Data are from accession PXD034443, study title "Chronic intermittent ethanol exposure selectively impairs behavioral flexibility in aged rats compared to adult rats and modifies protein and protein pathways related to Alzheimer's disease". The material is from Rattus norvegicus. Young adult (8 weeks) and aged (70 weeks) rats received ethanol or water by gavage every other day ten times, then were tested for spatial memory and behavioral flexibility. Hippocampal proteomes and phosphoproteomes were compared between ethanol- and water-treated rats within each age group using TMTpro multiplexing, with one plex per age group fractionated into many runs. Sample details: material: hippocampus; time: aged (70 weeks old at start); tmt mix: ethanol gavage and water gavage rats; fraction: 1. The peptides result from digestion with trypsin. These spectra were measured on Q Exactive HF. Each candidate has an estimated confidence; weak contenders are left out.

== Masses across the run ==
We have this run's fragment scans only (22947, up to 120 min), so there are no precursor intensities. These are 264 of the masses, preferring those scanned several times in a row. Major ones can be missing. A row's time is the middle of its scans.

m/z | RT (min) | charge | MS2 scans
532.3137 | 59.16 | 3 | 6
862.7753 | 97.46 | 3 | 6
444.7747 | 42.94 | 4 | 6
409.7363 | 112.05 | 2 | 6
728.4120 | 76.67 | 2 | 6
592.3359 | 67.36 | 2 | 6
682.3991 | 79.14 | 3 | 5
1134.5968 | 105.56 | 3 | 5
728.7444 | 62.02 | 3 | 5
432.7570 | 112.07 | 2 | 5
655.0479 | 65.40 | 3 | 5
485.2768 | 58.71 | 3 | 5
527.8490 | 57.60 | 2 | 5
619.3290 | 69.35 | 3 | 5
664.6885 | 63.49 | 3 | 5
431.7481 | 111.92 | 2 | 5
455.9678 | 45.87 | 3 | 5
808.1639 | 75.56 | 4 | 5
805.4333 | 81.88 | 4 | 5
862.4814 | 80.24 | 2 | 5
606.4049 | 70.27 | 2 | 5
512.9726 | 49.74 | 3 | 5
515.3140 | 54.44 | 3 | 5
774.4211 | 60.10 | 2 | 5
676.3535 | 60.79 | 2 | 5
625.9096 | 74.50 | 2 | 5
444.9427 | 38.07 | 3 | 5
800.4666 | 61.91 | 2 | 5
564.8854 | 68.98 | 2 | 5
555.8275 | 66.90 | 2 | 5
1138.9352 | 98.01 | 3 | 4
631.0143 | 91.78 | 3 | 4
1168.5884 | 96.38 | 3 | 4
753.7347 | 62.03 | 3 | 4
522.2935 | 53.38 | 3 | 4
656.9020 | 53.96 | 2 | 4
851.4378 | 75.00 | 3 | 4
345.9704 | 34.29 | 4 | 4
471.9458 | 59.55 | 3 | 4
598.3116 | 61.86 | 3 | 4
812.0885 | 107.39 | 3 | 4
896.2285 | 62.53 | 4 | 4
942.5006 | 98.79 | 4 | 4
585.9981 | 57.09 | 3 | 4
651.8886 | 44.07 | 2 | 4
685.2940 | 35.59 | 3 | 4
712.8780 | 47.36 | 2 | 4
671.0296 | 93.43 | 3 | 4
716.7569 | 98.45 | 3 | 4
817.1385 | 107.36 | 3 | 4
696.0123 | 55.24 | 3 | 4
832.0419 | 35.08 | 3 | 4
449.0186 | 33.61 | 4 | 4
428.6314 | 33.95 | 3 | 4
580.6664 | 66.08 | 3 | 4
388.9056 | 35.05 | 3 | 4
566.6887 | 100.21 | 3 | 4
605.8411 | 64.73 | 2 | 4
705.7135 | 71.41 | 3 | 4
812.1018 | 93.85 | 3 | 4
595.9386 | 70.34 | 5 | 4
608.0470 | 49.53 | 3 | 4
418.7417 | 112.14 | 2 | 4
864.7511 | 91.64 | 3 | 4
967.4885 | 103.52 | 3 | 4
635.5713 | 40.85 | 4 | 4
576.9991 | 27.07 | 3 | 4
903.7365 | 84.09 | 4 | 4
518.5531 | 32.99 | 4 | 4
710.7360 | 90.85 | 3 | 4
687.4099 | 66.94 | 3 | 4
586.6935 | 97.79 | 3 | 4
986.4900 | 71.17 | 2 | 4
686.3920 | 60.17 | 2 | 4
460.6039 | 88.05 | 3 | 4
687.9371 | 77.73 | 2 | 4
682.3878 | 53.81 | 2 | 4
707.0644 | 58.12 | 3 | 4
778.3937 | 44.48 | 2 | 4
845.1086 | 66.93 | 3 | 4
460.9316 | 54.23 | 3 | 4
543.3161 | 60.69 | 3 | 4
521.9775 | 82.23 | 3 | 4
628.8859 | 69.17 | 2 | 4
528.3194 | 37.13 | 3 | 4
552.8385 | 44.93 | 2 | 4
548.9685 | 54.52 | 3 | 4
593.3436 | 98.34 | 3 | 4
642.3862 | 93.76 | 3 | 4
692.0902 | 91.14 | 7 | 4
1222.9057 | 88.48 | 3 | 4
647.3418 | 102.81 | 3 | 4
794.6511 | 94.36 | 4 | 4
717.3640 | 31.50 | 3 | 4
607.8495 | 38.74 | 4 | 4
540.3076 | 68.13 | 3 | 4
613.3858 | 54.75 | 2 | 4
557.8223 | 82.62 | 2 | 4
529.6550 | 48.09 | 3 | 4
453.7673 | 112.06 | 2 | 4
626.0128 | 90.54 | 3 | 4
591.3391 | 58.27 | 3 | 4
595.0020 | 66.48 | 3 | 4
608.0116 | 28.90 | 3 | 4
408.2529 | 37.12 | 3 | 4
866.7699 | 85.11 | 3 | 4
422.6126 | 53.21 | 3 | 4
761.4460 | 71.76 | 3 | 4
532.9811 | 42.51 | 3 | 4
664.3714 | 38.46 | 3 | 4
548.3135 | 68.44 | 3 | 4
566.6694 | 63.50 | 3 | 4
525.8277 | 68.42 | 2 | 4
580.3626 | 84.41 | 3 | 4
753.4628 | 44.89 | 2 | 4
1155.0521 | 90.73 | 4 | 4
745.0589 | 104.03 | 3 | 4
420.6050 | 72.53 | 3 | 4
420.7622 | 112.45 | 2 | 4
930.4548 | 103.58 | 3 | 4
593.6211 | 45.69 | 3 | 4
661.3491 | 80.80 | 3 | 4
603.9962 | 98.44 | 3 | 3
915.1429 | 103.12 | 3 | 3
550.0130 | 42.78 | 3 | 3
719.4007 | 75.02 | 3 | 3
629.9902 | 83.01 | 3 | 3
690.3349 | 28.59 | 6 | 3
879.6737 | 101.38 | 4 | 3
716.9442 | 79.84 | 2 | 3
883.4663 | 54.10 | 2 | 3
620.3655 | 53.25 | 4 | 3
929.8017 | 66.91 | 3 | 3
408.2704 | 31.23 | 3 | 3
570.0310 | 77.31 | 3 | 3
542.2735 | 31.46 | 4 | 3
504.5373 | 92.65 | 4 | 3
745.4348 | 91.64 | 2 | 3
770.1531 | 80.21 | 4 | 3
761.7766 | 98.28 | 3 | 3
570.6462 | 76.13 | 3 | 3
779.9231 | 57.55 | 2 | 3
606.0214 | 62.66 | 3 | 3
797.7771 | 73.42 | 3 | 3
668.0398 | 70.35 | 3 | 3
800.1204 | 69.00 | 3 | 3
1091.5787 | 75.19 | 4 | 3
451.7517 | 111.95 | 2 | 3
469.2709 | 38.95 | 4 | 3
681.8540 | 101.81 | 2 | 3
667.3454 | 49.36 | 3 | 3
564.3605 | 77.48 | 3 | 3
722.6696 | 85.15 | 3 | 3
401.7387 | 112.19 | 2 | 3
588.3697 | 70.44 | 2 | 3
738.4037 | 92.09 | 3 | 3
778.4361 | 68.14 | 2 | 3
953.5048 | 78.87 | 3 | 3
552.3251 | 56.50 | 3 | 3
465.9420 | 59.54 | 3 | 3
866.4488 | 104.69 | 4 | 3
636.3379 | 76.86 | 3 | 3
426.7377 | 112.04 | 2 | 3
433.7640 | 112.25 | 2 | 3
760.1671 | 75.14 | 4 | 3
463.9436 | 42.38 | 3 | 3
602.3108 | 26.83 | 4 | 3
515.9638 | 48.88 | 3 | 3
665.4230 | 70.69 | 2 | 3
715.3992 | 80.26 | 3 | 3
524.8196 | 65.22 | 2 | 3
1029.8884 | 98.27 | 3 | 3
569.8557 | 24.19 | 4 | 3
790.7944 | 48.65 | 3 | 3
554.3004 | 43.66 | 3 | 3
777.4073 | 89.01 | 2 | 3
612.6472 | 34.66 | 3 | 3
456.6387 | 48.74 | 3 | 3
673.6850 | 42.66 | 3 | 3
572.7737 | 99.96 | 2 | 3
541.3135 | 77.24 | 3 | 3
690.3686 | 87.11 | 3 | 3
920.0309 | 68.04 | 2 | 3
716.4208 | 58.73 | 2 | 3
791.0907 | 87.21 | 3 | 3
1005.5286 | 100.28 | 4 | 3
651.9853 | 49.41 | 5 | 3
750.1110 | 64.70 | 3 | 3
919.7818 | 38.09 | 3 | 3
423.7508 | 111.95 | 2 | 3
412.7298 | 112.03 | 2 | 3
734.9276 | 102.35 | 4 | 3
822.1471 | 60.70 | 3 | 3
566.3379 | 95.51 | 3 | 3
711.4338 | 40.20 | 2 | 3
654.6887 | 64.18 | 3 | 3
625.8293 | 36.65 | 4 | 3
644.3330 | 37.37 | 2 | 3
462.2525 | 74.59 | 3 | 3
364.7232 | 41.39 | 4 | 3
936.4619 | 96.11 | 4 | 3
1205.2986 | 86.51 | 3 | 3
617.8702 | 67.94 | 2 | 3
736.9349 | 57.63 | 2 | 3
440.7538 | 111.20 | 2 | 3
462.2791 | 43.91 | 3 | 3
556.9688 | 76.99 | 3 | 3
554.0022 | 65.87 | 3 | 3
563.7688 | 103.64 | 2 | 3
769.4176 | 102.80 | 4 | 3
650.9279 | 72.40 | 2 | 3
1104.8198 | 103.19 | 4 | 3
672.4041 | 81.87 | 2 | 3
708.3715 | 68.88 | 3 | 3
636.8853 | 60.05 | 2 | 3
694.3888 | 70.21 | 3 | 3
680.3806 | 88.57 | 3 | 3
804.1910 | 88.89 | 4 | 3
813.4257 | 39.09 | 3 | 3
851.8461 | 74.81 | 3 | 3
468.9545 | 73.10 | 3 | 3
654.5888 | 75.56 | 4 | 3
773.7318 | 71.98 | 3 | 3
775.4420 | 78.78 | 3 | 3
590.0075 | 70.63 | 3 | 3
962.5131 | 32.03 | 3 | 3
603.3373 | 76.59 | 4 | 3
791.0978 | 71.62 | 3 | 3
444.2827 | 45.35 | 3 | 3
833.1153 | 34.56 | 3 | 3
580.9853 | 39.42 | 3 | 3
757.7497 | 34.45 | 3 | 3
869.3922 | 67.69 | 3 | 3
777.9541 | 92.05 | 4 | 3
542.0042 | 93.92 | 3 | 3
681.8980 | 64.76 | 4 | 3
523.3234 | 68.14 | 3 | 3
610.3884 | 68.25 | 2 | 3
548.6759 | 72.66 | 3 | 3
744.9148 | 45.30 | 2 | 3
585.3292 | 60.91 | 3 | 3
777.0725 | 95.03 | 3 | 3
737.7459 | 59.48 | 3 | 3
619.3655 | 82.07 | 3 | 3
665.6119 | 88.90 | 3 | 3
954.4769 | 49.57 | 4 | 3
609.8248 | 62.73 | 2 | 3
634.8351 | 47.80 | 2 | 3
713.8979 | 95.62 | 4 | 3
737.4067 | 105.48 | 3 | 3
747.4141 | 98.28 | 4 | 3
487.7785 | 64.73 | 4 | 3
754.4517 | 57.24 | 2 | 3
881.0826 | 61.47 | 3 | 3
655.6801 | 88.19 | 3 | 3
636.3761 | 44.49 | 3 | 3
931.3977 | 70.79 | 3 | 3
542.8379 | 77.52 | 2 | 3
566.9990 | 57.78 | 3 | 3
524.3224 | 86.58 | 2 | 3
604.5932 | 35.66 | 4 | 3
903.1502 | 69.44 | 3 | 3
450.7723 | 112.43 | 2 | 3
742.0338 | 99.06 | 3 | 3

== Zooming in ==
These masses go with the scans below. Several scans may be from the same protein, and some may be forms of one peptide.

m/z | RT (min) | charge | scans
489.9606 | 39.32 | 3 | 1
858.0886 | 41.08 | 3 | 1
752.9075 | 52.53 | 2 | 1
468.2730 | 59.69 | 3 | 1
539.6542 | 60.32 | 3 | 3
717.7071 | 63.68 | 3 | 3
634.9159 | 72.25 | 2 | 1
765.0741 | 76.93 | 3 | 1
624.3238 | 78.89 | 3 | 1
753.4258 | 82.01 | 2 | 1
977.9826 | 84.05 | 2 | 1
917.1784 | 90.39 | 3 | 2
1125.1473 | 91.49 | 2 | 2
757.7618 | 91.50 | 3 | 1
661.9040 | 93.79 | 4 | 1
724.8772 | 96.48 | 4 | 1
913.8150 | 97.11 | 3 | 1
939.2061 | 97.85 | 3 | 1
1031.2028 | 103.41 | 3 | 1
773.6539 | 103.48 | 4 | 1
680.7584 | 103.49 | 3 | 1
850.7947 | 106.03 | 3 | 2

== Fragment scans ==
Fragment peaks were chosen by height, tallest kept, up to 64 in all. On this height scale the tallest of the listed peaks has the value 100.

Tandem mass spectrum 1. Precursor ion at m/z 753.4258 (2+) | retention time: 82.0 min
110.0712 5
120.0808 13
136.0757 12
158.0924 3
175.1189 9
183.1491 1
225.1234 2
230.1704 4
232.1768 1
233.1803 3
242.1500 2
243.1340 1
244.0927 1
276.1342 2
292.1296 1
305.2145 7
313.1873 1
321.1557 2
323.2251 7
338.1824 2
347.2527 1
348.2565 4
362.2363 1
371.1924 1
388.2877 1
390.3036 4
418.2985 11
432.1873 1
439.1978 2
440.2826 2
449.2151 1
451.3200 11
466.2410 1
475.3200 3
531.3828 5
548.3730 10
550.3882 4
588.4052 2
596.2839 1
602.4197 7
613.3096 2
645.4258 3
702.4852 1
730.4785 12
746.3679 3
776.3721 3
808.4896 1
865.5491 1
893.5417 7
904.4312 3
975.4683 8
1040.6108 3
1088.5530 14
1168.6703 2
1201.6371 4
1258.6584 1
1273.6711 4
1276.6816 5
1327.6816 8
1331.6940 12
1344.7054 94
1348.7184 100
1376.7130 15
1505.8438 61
Candidate: [TMTpro]-LLAQYFQYR
Probability: 99%
Protein: Clavesin-1 (Clvs1, A6JFQ6)
Explained peaks:
120.0808: Imm-F
136.0757: Imm-Y
158.0924: y1-NH3
175.1189: y1
305.2145: intact tag
313.1873: int(LAQ)
321.1557: y2-NH3
338.1824: y2
390.3036: a1
418.2985: b1
439.1978: int(QYF)
449.2151: y3-NH3
466.2410: y3
531.3828: b2
596.2839: y4-NH3
602.4197: b3
613.3096: y4
702.4852: a4
730.4785: b4
776.3721: y5
865.5491: a5
893.5417: b5
904.4312: y6
975.4683: y7
1040.6108: b6
1088.5530: y8
1168.6703: b7
1505.8438: prec

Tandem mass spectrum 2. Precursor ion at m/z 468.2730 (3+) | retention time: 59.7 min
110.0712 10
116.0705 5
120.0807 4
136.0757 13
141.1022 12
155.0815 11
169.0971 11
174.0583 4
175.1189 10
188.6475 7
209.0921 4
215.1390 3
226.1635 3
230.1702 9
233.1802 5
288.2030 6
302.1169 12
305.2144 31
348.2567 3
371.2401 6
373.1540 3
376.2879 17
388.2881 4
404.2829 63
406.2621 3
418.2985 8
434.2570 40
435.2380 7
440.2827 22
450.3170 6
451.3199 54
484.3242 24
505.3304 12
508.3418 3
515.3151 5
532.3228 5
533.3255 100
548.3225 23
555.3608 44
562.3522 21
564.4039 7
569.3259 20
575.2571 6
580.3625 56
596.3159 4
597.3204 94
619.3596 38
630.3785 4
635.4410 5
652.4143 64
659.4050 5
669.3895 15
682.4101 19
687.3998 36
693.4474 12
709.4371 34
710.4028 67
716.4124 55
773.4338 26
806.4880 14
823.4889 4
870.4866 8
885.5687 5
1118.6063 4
Candidate: [TMTpro]-VEPGPALM[Oxidation]LR
Probability: 99%
Protein: Phosphoribosylformylglycinamidine synthase (Pfas, D4AB17)
Explained peaks:
175.1189: y1
288.2030: y2
305.2144: intact tag
371.2401: y3-CH4SO
376.2879: a1
404.2829: b1
435.2380: y3
484.3242: y4-CH4SO
505.3304: a2
515.3151: b2-H2O
533.3255: b2
548.3225: y4
555.3608: y5-CH4SO
619.3596: y5
630.3785: b3
652.4143: y6-CH4SO
659.4050: a4
669.3895: b4-H2O
687.3998: b4
709.4371: y7-CH4SO
716.4124: y6
773.4338: y7
806.4880: y8-CH4SO
870.4866: y8

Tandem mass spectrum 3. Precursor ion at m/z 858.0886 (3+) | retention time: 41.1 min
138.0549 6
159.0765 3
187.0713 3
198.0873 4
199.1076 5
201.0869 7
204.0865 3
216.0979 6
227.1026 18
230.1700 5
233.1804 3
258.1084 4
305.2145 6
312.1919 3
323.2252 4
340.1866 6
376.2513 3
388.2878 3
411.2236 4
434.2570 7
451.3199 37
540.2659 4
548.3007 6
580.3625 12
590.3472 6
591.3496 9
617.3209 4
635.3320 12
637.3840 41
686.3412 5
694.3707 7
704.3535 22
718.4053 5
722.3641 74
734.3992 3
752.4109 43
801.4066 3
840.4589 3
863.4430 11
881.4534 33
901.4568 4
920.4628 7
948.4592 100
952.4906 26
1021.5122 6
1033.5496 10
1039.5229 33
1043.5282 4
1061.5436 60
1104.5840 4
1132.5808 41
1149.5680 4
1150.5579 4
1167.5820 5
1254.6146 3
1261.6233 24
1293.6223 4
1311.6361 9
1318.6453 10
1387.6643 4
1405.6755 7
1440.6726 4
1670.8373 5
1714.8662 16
Candidate: [TMTpro]-ENSSPEIAEGSQSAEN[Deamidated]GEK[TMTpro]
Probability: 99%
Protein: Glutamate-rich 5 (Erich5, F1M6T7)
Explained peaks:
159.0765: int(SA)
187.0713: int(EG)
198.0873: int(SQ-H2O)
199.1076: int(PE-CO)
201.0869: int(AE)
216.0979: int(SQ)
227.1026: int(PE)
258.1084: int(AEG)
305.2145: intact tag
340.1866: int(PEI)
411.2236: int(PEIA)
434.2570: b1
451.3199: y1
540.2659: int(PEIAE)
548.3007: b2
580.3625: y2
617.3209: b3-H2O
635.3320: b3
637.3840: y3
694.3707: a4
704.3535: b4-H2O
722.3641: b4
734.3992: y4-H2O
752.4109: y4
801.4066: b5-H2O
863.4430: y5-H2O
881.4534: y5
920.4628: a6
948.4592: b6
952.4906: y6
1021.5122: y7-H2O
1033.5496: a7
1039.5229: y7
1043.5282: b7-H2O
1061.5436: b7
1104.5840: a8
1132.5808: b8
1149.5680: y8-H2O
1150.5579: y8-NH3
1167.5820: y8
1254.6146: y9
1261.6233: b9
1293.6223: y10-H2O
1311.6361: y10
1318.6453: b10
1387.6643: b11-H2O
1405.6755: b11
1440.6726: y11

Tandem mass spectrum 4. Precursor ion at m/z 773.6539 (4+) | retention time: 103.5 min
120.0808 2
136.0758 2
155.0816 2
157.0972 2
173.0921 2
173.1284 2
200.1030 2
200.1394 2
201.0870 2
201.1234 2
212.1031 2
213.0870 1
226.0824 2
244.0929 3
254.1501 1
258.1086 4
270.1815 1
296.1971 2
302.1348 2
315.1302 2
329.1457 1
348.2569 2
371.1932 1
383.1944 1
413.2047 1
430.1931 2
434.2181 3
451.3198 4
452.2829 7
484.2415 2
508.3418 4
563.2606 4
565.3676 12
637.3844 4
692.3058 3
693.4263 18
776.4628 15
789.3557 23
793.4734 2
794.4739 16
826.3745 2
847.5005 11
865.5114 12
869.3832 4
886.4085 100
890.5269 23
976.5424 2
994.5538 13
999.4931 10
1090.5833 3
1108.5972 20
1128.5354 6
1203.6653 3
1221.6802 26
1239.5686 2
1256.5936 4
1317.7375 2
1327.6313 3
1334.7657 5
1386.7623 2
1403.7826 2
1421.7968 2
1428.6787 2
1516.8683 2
Candidate: [TMTpro]-FLQTAENILSLETAQELPPEEAMGR
Probability: 99%
Protein: Glutamate-rich 5 (Erich5, F1M6T7)
Explained peaks:
120.0808: Imm-F
155.0816: int(TA-H2O)
173.0921: int(TA)
173.1284: int(LS-CO)
200.1030: int(AQ)
201.0870: int(AE)
201.1234: int(LS)
226.0824: int(EN-H2O)
244.0929: int(EN)
258.1086: int(QE)
302.1348: int(TAE)
315.1302: int(AEN)
329.1457: int(AQE)
371.1932: int(QEL)
430.1931: int(QTAE)
434.2181: y4
452.2829: b1
563.2606: y5
565.3676: b2
692.3058: y6
693.4263: b3
776.4628: b4-H2O
789.3557: y7
794.4739: b4
847.5005: b5-H2O
865.5114: b5
869.3832: y8-NH3
886.4085: y8
976.5424: b6-H2O
994.5538: b6
999.4931: y9
1090.5833: b7-H2O
1108.5972: b7
1128.5354: y10
1203.6653: b8-H2O
1221.6802: b8
1239.5686: y11-NH3
1256.5936: y11
1317.7375: b9-NH3
1327.6313: y12
1334.7657: b9
1403.7826: b10-H2O
1421.7968: b10
1428.6787: y13
1516.8683: b11-H2O

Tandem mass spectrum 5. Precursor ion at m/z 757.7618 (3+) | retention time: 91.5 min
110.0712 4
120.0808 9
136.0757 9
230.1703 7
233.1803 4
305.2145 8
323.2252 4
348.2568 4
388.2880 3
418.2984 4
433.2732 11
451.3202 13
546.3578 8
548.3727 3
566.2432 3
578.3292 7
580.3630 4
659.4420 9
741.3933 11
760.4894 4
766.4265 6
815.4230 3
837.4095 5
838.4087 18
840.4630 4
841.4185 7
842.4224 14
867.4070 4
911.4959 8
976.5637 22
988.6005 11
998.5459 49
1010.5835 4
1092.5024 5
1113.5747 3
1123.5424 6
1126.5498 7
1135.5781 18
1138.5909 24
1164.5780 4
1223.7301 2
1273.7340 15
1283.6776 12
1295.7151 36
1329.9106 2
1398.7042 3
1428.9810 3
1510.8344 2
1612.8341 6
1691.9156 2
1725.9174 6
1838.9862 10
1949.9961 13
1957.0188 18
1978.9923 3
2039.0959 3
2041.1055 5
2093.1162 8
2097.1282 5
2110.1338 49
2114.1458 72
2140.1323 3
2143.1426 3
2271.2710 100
Candidate: [TMTpro]-QLLTLDAVDPLGEEK[TMTpro] with a sodium ion in place of a proton (+21.982 Da); the site is not settled
Probability: 90%
Protein: BAG family molecular chaperone regulator 5 (Bag5, Q5QJC9)
Explained peaks:
305.2145: intact tag
433.2732: b1
451.3202: y1
546.3578: b2
580.3630: y2
659.4420: b3
760.4894: b4
766.4265: y4
911.4959: y14-NH3++
976.5637: y6
988.6005: b6
1113.5747: y7
1283.6776: y9
1295.7151: b9
1398.7042: y10
1612.8341: y12
1691.9156: b13
1725.9174: y13
2271.2710: prec

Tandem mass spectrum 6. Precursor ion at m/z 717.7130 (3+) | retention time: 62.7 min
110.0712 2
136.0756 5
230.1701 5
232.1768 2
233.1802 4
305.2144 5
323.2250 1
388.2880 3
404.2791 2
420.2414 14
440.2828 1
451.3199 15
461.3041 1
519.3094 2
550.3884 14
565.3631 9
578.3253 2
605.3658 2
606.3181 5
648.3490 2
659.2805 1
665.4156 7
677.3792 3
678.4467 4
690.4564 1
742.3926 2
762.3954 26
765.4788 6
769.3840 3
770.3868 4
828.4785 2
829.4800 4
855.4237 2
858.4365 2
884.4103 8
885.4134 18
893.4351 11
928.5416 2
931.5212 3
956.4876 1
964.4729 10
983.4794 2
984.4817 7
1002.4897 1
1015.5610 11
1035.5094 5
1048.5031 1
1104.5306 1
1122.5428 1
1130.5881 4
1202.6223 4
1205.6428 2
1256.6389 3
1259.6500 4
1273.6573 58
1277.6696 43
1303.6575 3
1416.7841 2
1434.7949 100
Candidate: [TMTpro]-VDENMAASTYSLNK[TMTpro]
Probability: 99%
Protein: Protein TANC2 (Tanc2, F1LTE0)
Explained peaks:
136.0756: Imm-Y
305.2144: intact tag
404.2791: b1
451.3199: y1
519.3094: b2
565.3631: y2
648.3490: b3
678.4467: y3
762.3954: b4
765.4788: y4
893.4351: b5
928.5416: y5
964.4729: b6
1035.5094: b7
1104.5306: b8-H2O
1122.5428: b8

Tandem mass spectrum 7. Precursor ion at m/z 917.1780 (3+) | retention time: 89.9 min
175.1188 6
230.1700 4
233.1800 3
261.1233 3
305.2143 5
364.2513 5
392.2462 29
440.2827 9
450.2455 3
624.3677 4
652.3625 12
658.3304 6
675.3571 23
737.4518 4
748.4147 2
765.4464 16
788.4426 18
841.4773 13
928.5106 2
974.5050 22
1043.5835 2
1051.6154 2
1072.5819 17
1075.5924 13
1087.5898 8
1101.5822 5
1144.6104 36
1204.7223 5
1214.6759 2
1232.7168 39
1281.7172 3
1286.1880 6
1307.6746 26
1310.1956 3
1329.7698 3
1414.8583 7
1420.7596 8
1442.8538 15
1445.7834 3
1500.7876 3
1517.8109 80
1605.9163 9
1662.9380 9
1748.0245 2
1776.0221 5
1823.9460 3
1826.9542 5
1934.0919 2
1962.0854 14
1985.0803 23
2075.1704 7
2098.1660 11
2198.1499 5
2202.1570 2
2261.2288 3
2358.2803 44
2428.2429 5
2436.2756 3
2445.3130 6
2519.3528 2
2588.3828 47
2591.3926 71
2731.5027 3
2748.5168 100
Candidate: not identified

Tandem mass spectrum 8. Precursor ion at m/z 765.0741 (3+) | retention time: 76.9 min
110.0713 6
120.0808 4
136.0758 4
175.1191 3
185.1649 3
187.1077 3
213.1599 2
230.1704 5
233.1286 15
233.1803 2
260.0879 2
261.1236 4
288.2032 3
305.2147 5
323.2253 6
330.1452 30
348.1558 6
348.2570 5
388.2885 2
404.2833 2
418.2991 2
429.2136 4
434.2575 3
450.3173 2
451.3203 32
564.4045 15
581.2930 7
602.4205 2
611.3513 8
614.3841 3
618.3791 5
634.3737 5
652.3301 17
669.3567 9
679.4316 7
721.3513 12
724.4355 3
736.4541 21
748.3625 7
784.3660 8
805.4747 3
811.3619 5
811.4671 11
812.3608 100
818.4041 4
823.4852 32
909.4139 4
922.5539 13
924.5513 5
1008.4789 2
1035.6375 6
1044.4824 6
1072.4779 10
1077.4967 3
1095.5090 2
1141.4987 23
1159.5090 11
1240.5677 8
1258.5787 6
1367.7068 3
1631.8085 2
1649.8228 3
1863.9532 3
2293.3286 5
Candidate: [TMTpro]-EM[Oxidation]AC[Carbamidomethyl]PYSVLVSGDIK[TMTpro]
Probability: 99%
Protein: Family with sequence similarity 98, member B (Fam98b, D4AE02)
Explained peaks:
136.0758: Imm-Y
185.1649: int(VL-CO)
187.1077: int(SV)
213.1599: int(VL)
233.1286: int(PY-CO)
260.0879: int(SGD)
261.1236: int(PY)
305.2147: intact tag
330.1452: int(PYS-H2O)
348.1558: int(PYS)
434.2575: b1
451.3203: y1
564.4045: y2
581.2930: b2
652.3301: b3
679.4316: y3
736.4541: y4
748.3625: b4-CH4SO
784.3660: a4
805.4747: y5-H2O
812.3608: b4
823.4852: y5
909.4139: b5
922.5539: y6
1008.4789: b6-CH4SO
1035.6375: y7
1044.4824: a6
1072.4779: b6
1095.5090: b7-CH4SO
1141.4987: b7-H2O
1159.5090: b7
1240.5677: b8-H2O
1258.5787: b8

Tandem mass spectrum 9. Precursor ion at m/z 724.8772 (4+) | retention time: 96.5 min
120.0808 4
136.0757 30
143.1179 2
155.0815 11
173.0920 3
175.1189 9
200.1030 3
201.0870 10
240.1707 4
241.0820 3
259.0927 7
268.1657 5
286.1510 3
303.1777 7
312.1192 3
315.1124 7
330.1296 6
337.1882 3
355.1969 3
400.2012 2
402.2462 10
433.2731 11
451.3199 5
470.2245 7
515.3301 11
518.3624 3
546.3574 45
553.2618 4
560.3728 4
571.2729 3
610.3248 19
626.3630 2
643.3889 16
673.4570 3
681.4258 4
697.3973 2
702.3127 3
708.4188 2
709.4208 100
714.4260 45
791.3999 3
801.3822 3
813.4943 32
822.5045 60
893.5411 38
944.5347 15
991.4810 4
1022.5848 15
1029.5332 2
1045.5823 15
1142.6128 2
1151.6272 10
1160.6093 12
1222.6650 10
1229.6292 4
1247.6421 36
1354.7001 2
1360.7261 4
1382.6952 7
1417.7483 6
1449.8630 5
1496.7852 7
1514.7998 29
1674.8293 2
Candidate: [TMTpro]-GAIYLAEEAC[Carbamidomethyl]PGISDTMVAQLVQR
Probability: 99%
Protein: Serine/threonine-protein kinase 24 (Stk24, B0LT89)
Explained peaks:
136.0757: Imm-Y
155.0815: int(PG)
173.0920: int(AE-CO)
175.1189: y1
200.1030: int(AQ)
201.0870: int(AE)
241.0820: int(EE-H2O)
259.0927: int(EE)
268.1657: int(PGI)
286.1510: y2-NH3
303.1777: y2
312.1192: int(AEE-H2O)
315.1124: int(C[Carbamidomethyl]PG)
330.1296: int(AEE)
355.1969: int(PGIS)
402.2462: y3
433.2731: b2
470.2245: int(PGISD)
515.3301: y4
518.3624: a3
546.3574: b3
571.2729: int(PGISDT)
626.3630: y5-NH3
643.3889: y5
681.4258: a4
697.3973: y6-NH3
709.4208: b4
714.4260: y6
813.4943: y7
822.5045: b5
893.5411: b6
944.5347: y8
1022.5848: b7
1045.5823: y9
1151.6272: b8
1160.6093: y10
1222.6650: b9
1229.6292: y11-H2O
1247.6421: y11
1354.7001: a10
1360.7261: y12
1382.6952: b10
1417.7483: y13
1496.7852: y14-H2O
1514.7998: y14
1674.8293: y15

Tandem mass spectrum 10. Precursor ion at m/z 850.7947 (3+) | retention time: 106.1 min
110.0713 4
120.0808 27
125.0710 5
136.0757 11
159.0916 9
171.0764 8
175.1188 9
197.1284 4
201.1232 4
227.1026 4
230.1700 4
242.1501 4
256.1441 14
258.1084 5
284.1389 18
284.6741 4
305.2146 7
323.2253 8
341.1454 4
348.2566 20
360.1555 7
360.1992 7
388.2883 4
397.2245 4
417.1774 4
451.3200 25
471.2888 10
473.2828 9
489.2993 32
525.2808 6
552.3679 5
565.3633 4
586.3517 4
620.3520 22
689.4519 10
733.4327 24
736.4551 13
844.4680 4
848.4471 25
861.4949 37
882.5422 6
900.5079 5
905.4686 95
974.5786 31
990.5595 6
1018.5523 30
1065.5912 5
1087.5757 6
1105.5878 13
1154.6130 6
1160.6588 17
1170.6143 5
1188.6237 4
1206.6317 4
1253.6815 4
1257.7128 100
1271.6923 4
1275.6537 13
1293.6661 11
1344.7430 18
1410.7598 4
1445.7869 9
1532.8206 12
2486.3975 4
Candidate: [TMTpro]-PSPFDGLSTSPWLQLFINAR
Probability: 99%
Protein: Phosphoribosylformylglycinamidine synthase (Pfas, D4AB17)
Explained peaks:
120.0808: Imm-F
159.0916: Imm-W
175.1188: y1
201.1232: int(LS)
242.1501: int(LQ)
256.1441: int(PW-CO)
284.1389: int(PW)
305.2146: intact tag
360.1555: int(PFD)
360.1992: y3
397.2245: int(PWL)
417.1774: int(PFDG)
471.2888: b2-H2O
473.2828: y4
489.2993: b2
525.2808: int(PWLQ)
586.3517: b3
620.3520: y5
844.4680: y7-NH3
848.4471: b5
861.4949: y7
905.4686: b6
974.5786: y8
990.5595: a7
1018.5523: b7
1087.5757: b8-H2O
1105.5878: b8
1160.6588: y9
1188.6237: b9-H2O
1206.6317: b9
1257.7128: y10
1275.6537: b10-H2O
1293.6661: b10
1344.7430: y11
1445.7869: y12
1532.8206: y13

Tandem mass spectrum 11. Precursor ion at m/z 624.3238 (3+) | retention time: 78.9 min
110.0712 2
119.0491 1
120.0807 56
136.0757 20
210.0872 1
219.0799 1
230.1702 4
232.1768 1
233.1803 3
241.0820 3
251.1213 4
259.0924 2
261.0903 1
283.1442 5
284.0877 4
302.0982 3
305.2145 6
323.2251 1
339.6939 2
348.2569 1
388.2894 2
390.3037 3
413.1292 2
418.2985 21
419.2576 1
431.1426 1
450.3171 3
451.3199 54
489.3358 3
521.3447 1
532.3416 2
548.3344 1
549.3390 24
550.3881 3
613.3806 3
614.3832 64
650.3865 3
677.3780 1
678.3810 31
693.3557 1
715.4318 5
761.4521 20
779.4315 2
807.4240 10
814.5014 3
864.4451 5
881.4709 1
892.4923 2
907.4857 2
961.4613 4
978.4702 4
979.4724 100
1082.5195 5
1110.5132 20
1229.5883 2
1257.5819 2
Candidate: [TMTpro]-LMEEGDMFYK[TMTpro]
Probability: 99%
Protein: Protein TANC2 (Tanc2, F1LTE0)
Explained peaks:
120.0807: Imm-F
136.0757: Imm-Y
241.0820: int(EE-H2O)
259.0924: int(EE)
261.0903: int(ME)
284.0877: int(EGD-H2O)
302.0982: int(EGD)
305.2145: intact tag
390.3037: a1
418.2985: b1
431.1426: int(EEGD)
451.3199: y1
521.3447: a2
549.3390: b2
614.3832: y2
650.3865: a3
678.3810: b3
761.4521: y3
779.4315: a4
807.4240: b4
864.4451: b5
892.4923: y4
961.4613: b6-H2O
979.4724: b6
1082.5195: a7
1110.5132: b7
1229.5883: a8
1257.5819: b8

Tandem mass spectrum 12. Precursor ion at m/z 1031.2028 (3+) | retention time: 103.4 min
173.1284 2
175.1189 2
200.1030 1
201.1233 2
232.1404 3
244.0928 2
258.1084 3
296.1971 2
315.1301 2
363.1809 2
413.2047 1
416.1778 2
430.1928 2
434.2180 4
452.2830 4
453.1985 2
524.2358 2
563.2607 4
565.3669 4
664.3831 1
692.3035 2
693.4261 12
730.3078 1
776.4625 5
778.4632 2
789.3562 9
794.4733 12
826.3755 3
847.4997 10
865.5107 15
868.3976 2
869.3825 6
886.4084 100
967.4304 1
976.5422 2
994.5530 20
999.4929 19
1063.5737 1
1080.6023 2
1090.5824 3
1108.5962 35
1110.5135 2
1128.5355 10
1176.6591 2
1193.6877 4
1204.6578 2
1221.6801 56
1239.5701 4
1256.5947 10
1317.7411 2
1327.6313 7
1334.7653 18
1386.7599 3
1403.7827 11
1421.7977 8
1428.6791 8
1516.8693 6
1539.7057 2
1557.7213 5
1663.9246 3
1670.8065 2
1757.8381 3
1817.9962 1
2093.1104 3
Same neutral mass as scan 4, at another charge and at about the same time. The peaks in common include that scan's y6, y7, y8, y9, y10, y11, y12 and y13.
Candidate: [TMTpro]-FLQTAENILSLETAQELPPEEAMGR
Probability: 99%
Protein: Glutamate-rich 5 (Erich5, F1M6T7)
Explained peaks:
173.1284: int(LS-CO)
175.1189: y1
200.1030: int(AQ)
201.1233: int(LS)
232.1404: y2
244.0928: int(EN)
258.1084: int(QE)
315.1301: int(AEN)
363.1809: y3
416.1778: int(TAEN)
430.1928: int(QTAE)
434.2180: y4
452.2830: b1
453.1985: int(PPEE)
524.2358: int(PPEEA)
563.2607: y5
565.3669: b2
692.3035: y6
693.4261: b3
776.4625: b4-H2O
789.3562: y7
794.4733: b4
847.4997: b5-H2O
865.5107: b5
868.3976: y8-H2O
869.3825: y8-NH3
886.4084: y8
976.5422: b6-H2O
994.5530: b6
999.4929: y9
1080.6023: a7
1090.5824: b7-H2O
1108.5962: b7
1128.5355: y10
1193.6877: a8
1204.6578: b8-NH3
1221.6801: b8
1239.5701: y11-NH3
1256.5947: y11
1317.7411: b9-NH3
1327.6313: y12
1334.7653: b9
1403.7827: b10-H2O
1421.7977: b10
1428.6791: y13
1516.8693: b11-H2O
1539.7057: y14-H2O
1557.7213: y14
1663.9246: b12
1670.8065: y15
1757.8381: y16
1817.9962: b14-H2O
2093.1104: b16

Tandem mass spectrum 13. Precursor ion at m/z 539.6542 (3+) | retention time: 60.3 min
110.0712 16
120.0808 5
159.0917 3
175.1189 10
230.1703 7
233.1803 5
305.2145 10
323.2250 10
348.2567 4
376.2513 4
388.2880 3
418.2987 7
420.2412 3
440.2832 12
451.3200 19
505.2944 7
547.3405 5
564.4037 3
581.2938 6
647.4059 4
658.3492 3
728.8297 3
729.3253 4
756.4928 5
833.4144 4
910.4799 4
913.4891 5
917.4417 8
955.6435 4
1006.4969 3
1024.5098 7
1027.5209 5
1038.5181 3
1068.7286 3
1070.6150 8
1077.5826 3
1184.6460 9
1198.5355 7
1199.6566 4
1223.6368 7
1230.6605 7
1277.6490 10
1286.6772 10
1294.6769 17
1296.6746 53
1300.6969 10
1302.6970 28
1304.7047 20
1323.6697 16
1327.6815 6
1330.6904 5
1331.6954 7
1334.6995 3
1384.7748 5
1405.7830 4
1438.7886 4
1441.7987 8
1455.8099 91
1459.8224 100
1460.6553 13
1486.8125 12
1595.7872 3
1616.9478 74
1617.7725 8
Candidate: not identified

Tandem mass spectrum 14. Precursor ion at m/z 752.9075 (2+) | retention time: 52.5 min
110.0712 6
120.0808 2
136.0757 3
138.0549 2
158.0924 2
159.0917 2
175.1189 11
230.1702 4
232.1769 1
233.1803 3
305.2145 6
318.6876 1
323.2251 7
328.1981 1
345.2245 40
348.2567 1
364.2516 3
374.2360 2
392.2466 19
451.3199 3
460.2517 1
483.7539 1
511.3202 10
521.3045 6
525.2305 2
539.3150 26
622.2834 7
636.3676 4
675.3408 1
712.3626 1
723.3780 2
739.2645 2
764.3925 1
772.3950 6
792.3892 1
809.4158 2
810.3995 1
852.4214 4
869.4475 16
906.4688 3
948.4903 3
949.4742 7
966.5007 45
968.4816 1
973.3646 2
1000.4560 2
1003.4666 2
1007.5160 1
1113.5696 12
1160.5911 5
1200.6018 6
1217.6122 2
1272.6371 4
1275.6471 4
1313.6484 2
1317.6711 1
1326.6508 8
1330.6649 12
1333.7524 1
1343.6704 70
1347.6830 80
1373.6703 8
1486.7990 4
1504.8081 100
Candidate: [TMTpro]-SFPPPGSADGLR
Probability: 99%
Protein: Methylosome subunit pICln (Clns1a, Q04753)
Explained peaks:
120.0808: Imm-F
158.0924: y1-NH3
175.1189: y1
305.2145: intact tag
328.1981: y3-NH3
345.2245: y3
364.2516: a1
392.2466: b1
460.2517: y4
483.7539: y10++
511.3202: a2
521.3045: b2-H2O
525.2305: int(PPGSAD)
539.3150: b2
636.3676: b3
675.3408: y7
772.3950: y8
852.4214: y9-NH3
869.4475: y9
948.4903: y10-H2O
949.4742: y10-NH3
966.5007: y10
1113.5696: y11
1160.5911: b9
1217.6122: b10
1504.8081: prec

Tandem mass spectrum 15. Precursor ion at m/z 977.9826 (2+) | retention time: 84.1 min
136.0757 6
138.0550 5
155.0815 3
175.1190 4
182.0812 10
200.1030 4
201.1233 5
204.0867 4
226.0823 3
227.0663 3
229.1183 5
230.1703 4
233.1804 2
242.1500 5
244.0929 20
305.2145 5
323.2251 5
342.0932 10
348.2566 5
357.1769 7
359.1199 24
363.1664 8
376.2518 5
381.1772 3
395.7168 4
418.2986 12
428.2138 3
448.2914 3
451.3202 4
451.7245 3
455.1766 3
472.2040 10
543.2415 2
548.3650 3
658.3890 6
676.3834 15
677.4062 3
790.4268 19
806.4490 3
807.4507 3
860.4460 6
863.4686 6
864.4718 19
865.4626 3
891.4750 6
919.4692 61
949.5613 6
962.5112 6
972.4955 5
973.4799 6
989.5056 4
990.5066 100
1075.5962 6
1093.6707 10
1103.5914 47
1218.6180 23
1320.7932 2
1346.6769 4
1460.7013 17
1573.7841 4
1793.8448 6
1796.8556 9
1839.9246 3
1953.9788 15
Candidate: [TMTpro]-LEENEAIDQDLQAY
Probability: 99%
Protein: Protein TANC2 (Tanc2, F1LTE0)
Explained peaks:
136.0757: Imm-Y
182.0812: y1
200.1030: int(QA)
201.1233: int(ID-CO)
226.0823: int(EN-H2O)
229.1183: int(ID)
242.1500: int(LQ)
244.0929: int(EN)
305.2145: intact tag
357.1769: int(IDQ)
359.1199: int(DQD)
363.1664: y3-H2O
381.1772: y3
418.2986: b1
428.2138: int(NEAI)
472.2040: int(IDQD)
676.3834: b3
790.4268: b4
891.4750: a5
919.4692: b5
962.5112: a6
972.4955: b6-H2O
973.4799: b6-NH3
990.5066: b6
1075.5962: a7
1103.5914: b7
1218.6180: b8
1346.6769: b9

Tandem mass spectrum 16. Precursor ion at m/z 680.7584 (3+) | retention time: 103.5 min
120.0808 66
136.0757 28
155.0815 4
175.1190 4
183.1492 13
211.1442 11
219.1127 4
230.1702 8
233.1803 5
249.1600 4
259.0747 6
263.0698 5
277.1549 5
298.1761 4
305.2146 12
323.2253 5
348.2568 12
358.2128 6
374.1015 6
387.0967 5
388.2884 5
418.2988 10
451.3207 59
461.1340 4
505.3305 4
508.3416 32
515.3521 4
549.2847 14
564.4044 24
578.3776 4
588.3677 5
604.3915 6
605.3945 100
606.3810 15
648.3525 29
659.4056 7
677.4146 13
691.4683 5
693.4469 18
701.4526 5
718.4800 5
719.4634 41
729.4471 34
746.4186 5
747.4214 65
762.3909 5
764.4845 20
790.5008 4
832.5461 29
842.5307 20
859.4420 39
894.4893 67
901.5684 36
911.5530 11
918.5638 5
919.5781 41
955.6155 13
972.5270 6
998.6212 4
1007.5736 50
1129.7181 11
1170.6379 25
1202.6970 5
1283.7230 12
Candidate: [TMTpro]-LSTIISPLFAELK[TMTpro]
Probability: 99%
Protein: Serine/threonine-protein kinase 24 (Stk24, B0LT89)
Explained peaks:
120.0808: Imm-F
298.1761: int(ISP)
305.2146: intact tag
358.2128: int(PLF)
418.2988: b1
451.3207: y1
505.3305: b2
564.4044: y2
588.3677: b3-H2O
606.3810: b3
691.4683: a4
693.4469: y3
701.4526: b4-H2O
719.4634: b4
764.4845: y4
832.5461: b5
901.5684: b6-H2O
911.5530: y5
919.5781: b6
998.6212: b7-H2O
1129.7181: b8

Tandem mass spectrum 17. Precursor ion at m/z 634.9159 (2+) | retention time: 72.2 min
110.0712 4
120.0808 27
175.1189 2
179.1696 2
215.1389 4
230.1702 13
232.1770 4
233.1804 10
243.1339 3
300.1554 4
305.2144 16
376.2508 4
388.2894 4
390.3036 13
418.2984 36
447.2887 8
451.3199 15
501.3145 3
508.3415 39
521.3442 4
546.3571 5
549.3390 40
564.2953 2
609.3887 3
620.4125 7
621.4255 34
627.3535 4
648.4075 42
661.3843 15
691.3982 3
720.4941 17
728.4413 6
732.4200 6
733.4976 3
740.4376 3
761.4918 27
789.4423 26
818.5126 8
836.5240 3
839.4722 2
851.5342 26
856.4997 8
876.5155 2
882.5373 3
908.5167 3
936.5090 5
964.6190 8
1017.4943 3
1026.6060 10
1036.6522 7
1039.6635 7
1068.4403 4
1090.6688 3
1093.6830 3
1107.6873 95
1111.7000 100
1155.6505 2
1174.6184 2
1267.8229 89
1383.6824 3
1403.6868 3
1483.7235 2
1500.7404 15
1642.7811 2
Candidate: unidentified

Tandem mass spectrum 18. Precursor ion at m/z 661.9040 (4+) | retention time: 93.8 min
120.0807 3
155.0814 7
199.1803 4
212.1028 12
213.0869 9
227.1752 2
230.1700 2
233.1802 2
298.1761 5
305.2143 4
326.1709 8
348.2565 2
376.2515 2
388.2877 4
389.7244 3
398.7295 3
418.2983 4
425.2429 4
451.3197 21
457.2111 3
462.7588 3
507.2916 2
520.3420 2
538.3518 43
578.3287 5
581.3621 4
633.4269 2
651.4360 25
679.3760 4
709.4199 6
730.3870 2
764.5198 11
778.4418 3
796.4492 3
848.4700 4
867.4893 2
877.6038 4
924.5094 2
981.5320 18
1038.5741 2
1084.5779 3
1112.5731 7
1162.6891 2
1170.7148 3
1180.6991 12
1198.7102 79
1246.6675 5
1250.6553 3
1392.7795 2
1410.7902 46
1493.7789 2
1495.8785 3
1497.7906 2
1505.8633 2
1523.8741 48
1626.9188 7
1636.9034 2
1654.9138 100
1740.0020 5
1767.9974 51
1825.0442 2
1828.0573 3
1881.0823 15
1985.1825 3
Candidate: [TMTpro]-AMATSK[TMTpro]PDIMIILLSK[TMTpro]
Probability: 99%
Protein: Protein TANC2 (Tanc2, F1LTE0)
Explained peaks:
199.1803: int(II-CO)
213.0869: int(PD)
227.1752: int(II)
305.2143: intact tag
326.1709: int(PDI)
348.2565: a1
376.2515: b1
451.3197: y1
457.2111: int(PDIM)
507.2916: b2
520.3420: y2-H2O
538.3518: y2
578.3287: b3
633.4269: y3-H2O
651.4360: y3
679.3760: b4
764.5198: y4
877.6038: y5
1170.7148: a6
1180.6991: b6-H2O
1198.7102: b6
1392.7795: b8-H2O
1410.7902: b8
1495.8785: a9
1505.8633: b9-H2O
1523.8741: b9
1626.9188: a10
1636.9034: b10-H2O
1654.9138: b10
1740.0020: a11
1767.9974: b11
1881.0823: b12

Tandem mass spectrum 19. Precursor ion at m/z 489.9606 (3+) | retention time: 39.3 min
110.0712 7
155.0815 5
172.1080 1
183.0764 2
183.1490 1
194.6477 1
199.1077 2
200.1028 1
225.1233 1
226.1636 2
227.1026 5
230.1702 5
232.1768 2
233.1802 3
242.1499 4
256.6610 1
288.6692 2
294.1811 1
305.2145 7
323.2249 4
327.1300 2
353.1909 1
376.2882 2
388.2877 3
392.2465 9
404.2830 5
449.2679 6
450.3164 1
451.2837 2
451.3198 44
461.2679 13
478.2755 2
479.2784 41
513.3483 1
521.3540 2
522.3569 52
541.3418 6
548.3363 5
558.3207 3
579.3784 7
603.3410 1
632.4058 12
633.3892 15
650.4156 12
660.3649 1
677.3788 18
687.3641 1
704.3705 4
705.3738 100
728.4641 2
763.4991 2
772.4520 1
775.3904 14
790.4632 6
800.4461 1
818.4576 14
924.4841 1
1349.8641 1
Candidate: [TMTpro]-SSPELQAK[TMTpro]
Probability: 99%
Protein: Phosphoribosylformylglycinamidine synthase (Pfas, D4AB17)
Explained peaks:
172.1080: int(QA-CO)
199.1077: int(PE-CO)
200.1028: int(QA)
226.1636: y1++
227.1026: int(PE)
242.1499: int(LQ)
305.2145: intact tag
392.2465: b1
451.2837: a2
451.3198: y1
461.2679: b2-H2O
479.2784: b2
522.3569: y2
548.3363: a3
558.3207: b3-H2O
632.4058: y3-H2O
633.3892: y3-NH3
650.4156: y3
677.3788: a4
687.3641: b4-H2O
705.3738: b4
763.4991: y4
790.4632: a5
800.4461: b5-H2O
818.4576: b5

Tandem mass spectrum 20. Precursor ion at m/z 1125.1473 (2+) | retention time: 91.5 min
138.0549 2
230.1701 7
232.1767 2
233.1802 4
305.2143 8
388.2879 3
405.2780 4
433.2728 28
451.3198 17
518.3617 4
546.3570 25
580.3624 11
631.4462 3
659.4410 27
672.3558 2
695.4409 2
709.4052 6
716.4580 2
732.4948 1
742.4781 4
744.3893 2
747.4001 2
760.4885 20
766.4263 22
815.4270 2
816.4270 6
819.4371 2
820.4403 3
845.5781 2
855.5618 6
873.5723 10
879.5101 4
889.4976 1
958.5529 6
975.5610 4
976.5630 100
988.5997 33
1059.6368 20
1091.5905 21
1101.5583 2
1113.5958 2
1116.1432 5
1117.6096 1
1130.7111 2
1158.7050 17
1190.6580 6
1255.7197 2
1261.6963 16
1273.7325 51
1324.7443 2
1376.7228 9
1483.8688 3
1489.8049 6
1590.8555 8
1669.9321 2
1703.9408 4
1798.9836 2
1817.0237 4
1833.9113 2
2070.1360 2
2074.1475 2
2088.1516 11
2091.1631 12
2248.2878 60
Relative to scan 5, the neutral mass is about 21.98 Da lighter. Recurring here: scan 5's b2, b3, b4, b6, y1, y2, y4 and y6. Moved by the same mass: scan 5's b9 to 1273.7325, b13 to 1669.9321, y7 to 1091.5905, y9 to 1261.6963, y10 to 1376.7228.
Candidate: [TMTpro]-QLLTLDAVDPLGEEK[TMTpro]
Probability: 99%
Protein: BAG family molecular chaperone regulator 5 (Bag5, Q5QJC9)
Explained peaks:
305.2143: intact tag
405.2780: a1
433.2728: b1
451.3198: y1
518.3617: a2
546.3570: b2
580.3624: y2
631.4462: a3
659.4410: b3
709.4052: y3
732.4948: a4
742.4781: b4-H2O
760.4885: b4
766.4263: y4
845.5781: a5
855.5618: b5-H2O
873.5723: b5
879.5101: y5
958.5529: y6-H2O
976.5630: y6
988.5997: b6
1059.6368: b7
1091.5905: y7
1116.1432: prec-H2O++
1130.7111: a8
1158.7050: b8
1190.6580: y8
1255.7197: b9-H2O
1261.6963: y9
1273.7325: b9
1376.7228: y10
1483.8688: b11
1489.8049: y11
1590.8555: y12
1669.9321: b13
1703.9408: y13
1798.9836: b14
1817.0237: y14

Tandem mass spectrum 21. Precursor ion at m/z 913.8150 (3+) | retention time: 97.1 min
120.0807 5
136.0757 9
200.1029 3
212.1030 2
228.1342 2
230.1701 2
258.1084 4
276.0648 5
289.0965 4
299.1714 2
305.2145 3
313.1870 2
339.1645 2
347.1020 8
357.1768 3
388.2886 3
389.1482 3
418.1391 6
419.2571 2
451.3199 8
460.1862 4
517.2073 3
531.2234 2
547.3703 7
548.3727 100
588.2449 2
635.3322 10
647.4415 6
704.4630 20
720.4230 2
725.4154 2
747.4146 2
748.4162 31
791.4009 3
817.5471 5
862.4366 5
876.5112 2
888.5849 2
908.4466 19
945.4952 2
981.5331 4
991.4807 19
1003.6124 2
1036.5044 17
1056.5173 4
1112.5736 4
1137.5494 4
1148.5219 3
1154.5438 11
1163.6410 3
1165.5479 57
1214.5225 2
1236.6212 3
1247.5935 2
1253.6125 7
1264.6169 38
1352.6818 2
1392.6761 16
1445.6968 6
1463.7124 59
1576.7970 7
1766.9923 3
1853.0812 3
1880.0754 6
Candidate: [TMTpro]-NSEIC[Carbamidomethyl]QEVQAIC[Carbamidomethyl]DALGVPK[TMTpro]
Probability: 99%
Protein: Family with sequence similarity 98, member B (Fam98b, D4AE02)
Explained peaks:
200.1029: int(QA)
228.1342: int(VQ)
258.1084: int(QE)
276.0648: int(C[Carbamidomethyl]D)
289.0965: int(C[Carbamidomethyl]Q)
299.1714: int(VQA)
305.2145: intact tag
313.1870: int(QAI)
339.1645: int(QEV-H2O)
347.1020: int(C[Carbamidomethyl]DA)
357.1768: int(QEV)
389.1482: int(IC[Carbamidomethyl]D)
418.1391: int(C[Carbamidomethyl]QE)
419.2571: b1
451.3199: y1
460.1862: int(AIC[Carbamidomethyl]D)
517.2073: int(C[Carbamidomethyl]QEV)
531.2234: int(EIC[Carbamidomethyl]Q)
548.3727: y2
635.3322: b3
647.4415: y3
704.4630: y4
720.4230: a4
748.4162: b4
817.5471: y5
888.5849: y6
908.4466: b5
1003.6124: y7
1036.5044: b6
1137.5494: a7
1148.5219: b7-NH3
1163.6410: y8
1165.5479: b7
1236.6212: a8
1247.5935: b8-NH3
1264.6169: b8
1392.6761: b9
1445.6968: b10-H2O
1463.7124: b10
1576.7970: b11

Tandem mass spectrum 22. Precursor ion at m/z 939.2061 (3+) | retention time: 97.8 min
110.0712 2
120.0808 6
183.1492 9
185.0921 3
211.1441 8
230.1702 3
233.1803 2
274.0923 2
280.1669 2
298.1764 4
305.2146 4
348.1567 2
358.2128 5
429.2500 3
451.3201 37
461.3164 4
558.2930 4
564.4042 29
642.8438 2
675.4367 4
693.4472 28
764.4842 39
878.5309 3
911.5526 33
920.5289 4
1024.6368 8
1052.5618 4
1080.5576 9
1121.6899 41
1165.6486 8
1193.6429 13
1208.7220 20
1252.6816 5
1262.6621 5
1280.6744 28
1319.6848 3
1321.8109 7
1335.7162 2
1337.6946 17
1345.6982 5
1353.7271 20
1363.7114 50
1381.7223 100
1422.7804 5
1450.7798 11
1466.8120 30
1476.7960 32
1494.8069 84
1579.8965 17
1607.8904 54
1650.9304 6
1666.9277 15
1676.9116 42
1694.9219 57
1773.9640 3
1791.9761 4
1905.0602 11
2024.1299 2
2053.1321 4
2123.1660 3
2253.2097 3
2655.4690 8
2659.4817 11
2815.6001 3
Relative to scan 16, this peptide measures about 775.34 Da heavier. The peaks in common include that scan's y1, y2, y3, y4 and y5. Shifted by that mass: scan 16's b1 to 1193.6429 (b7 here), b2 to 1280.6744 (b8 here), b3 to 1381.7223 (b9 here), b4 to 1494.8069 (b10 here), b5 to 1607.8904 (b11 here).
Candidate: [TMTpro]-RPFSQC[Carbamidomethyl]LSTIISPLFAELK[TMTpro]
Probability: 99%
Protein: Serine/threonine-protein kinase 24 (Stk24, B0LT89)
Explained peaks:
120.0808: Imm-F
183.1492: int(PL-CO)
185.0921: int(SP)
211.1441: int(PL)
280.1669: int(ISP-H2O)
298.1764: int(ISP)
305.2146: intact tag
348.1567: int(FAE)
358.2128: int(PLF)
429.2500: int(PLFA)
451.3201: y1
461.3164: b1
558.2930: int(PLFAE)
564.4042: y2
675.4367: y3-H2O
693.4472: y3
764.4842: y4
911.5526: y5
920.5289: b5
1024.6368: y6
1052.5618: a6
1080.5576: b6
1121.6899: y7
1165.6486: a7
1193.6429: b7
1208.7220: y8
1252.6816: a8
1262.6621: b8-H2O
1280.6744: b8
1321.8109: y9
1353.7271: a9
1363.7114: b9-H2O
1381.7223: b9
1466.8120: a10
1476.7960: b10-H2O
1494.8069: b10
1579.8965: a11
1607.8904: b11
1666.9277: a12
1676.9116: b12-H2O
1694.9219: b12
1773.9640: b13-H2O
1791.9761: b13
1905.0602: b14
2024.1299: y15
2123.1660: b16
2815.6001: prec

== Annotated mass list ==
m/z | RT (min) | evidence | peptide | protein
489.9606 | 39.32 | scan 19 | [TMTpro]-SSPELQAK[TMTpro] | Pfas
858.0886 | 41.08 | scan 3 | [TMTpro]-ENSSPEIAEGSQSAEN[Deamidated]GEK[TMTpro] | Erich5
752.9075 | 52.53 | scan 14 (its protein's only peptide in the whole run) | [TMTpro]-SFPPPGSADGLR | Clns1a (rests on one peptide)
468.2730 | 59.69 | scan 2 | [TMTpro]-VEPGPALM[Oxidation]LR | Pfas
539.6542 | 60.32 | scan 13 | no label | -
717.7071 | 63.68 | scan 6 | [TMTpro]-VDENMAASTYSLNK[TMTpro] | Tanc2
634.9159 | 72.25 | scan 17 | no label | -
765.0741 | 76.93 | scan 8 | [TMTpro]-EM[Oxidation]AC[Carbamidomethyl]PYSVLVSGDIK[TMTpro] | Fam98b
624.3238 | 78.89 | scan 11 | [TMTpro]-LMEEGDMFYK[TMTpro] | Tanc2
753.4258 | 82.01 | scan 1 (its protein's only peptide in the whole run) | [TMTpro]-LLAQYFQYR | Clvs1 (rests on one peptide)
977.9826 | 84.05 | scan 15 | [TMTpro]-LEENEAIDQDLQAY | Tanc2
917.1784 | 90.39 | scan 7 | no label | -
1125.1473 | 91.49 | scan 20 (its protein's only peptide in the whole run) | [TMTpro]-QLLTLDAVDPLGEEK[TMTpro] | Bag5 (rests on one peptide)
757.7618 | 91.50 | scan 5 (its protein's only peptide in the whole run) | [TMTpro]-QLLTLDAVDPLGEEK[TMTpro] with a sodium ion in place of a proton (+21.982 Da); the site is not settled | Bag5 (rests on one peptide)
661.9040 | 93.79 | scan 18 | [TMTpro]-AMATSK[TMTpro]PDIMIILLSK[TMTpro] | Tanc2
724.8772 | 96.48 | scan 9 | [TMTpro]-GAIYLAEEAC[Carbamidomethyl]PGISDTMVAQLVQR | Stk24
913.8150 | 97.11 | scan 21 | [TMTpro]-NSEIC[Carbamidomethyl]QEVQAIC[Carbamidomethyl]DALGVPK[TMTpro] | Fam98b
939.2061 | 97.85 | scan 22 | [TMTpro]-RPFSQC[Carbamidomethyl]LSTIISPLFAELK[TMTpro] | Stk24
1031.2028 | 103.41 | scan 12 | [TMTpro]-FLQTAENILSLETAQELPPEEAMGR | Erich5
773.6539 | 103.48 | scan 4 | [TMTpro]-FLQTAENILSLETAQELPPEEAMGR | Erich5
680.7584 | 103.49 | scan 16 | [TMTpro]-LSTIISPLFAELK[TMTpro] | Stk24
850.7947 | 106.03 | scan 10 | [TMTpro]-PSPFDGLSTSPWLQLFINAR | Pfas

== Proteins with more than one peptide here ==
- Scans 2, 10 and 19: 3 peptides of Phosphoribosylformylglycinamidine synthase (Pfas, D4AB17). These scans cover residues 1210-1219, 1240-1247 and 1310-1329 of its 1337 residues.
- Scans 3, 4 and 12: 2 peptides of Glutamate-rich 5 (Erich5, F1M6T7). These scans cover residues 191-215 and 228-246 of its 380 residues.
- Scans 6, 11, 15 and 18: 4 peptides of Protein TANC2 (Tanc2, F1LTE0). These scans cover residues 228-241, 600-613 and 1231-1256 of its 1992 residues.
- Scans 8 and 21: 2 peptides of Family with sequence similarity 98, member B (Fam98b, D4AE02). These scans cover residues 90-104 and 143-161 of its 434 residues.
- Scans 9, 16 and 22: 3 peptides of Serine/threonine-protein kinase 24 (Stk24, B0LT89). These scans cover residues 358-376 and 394-417 of its 431 residues.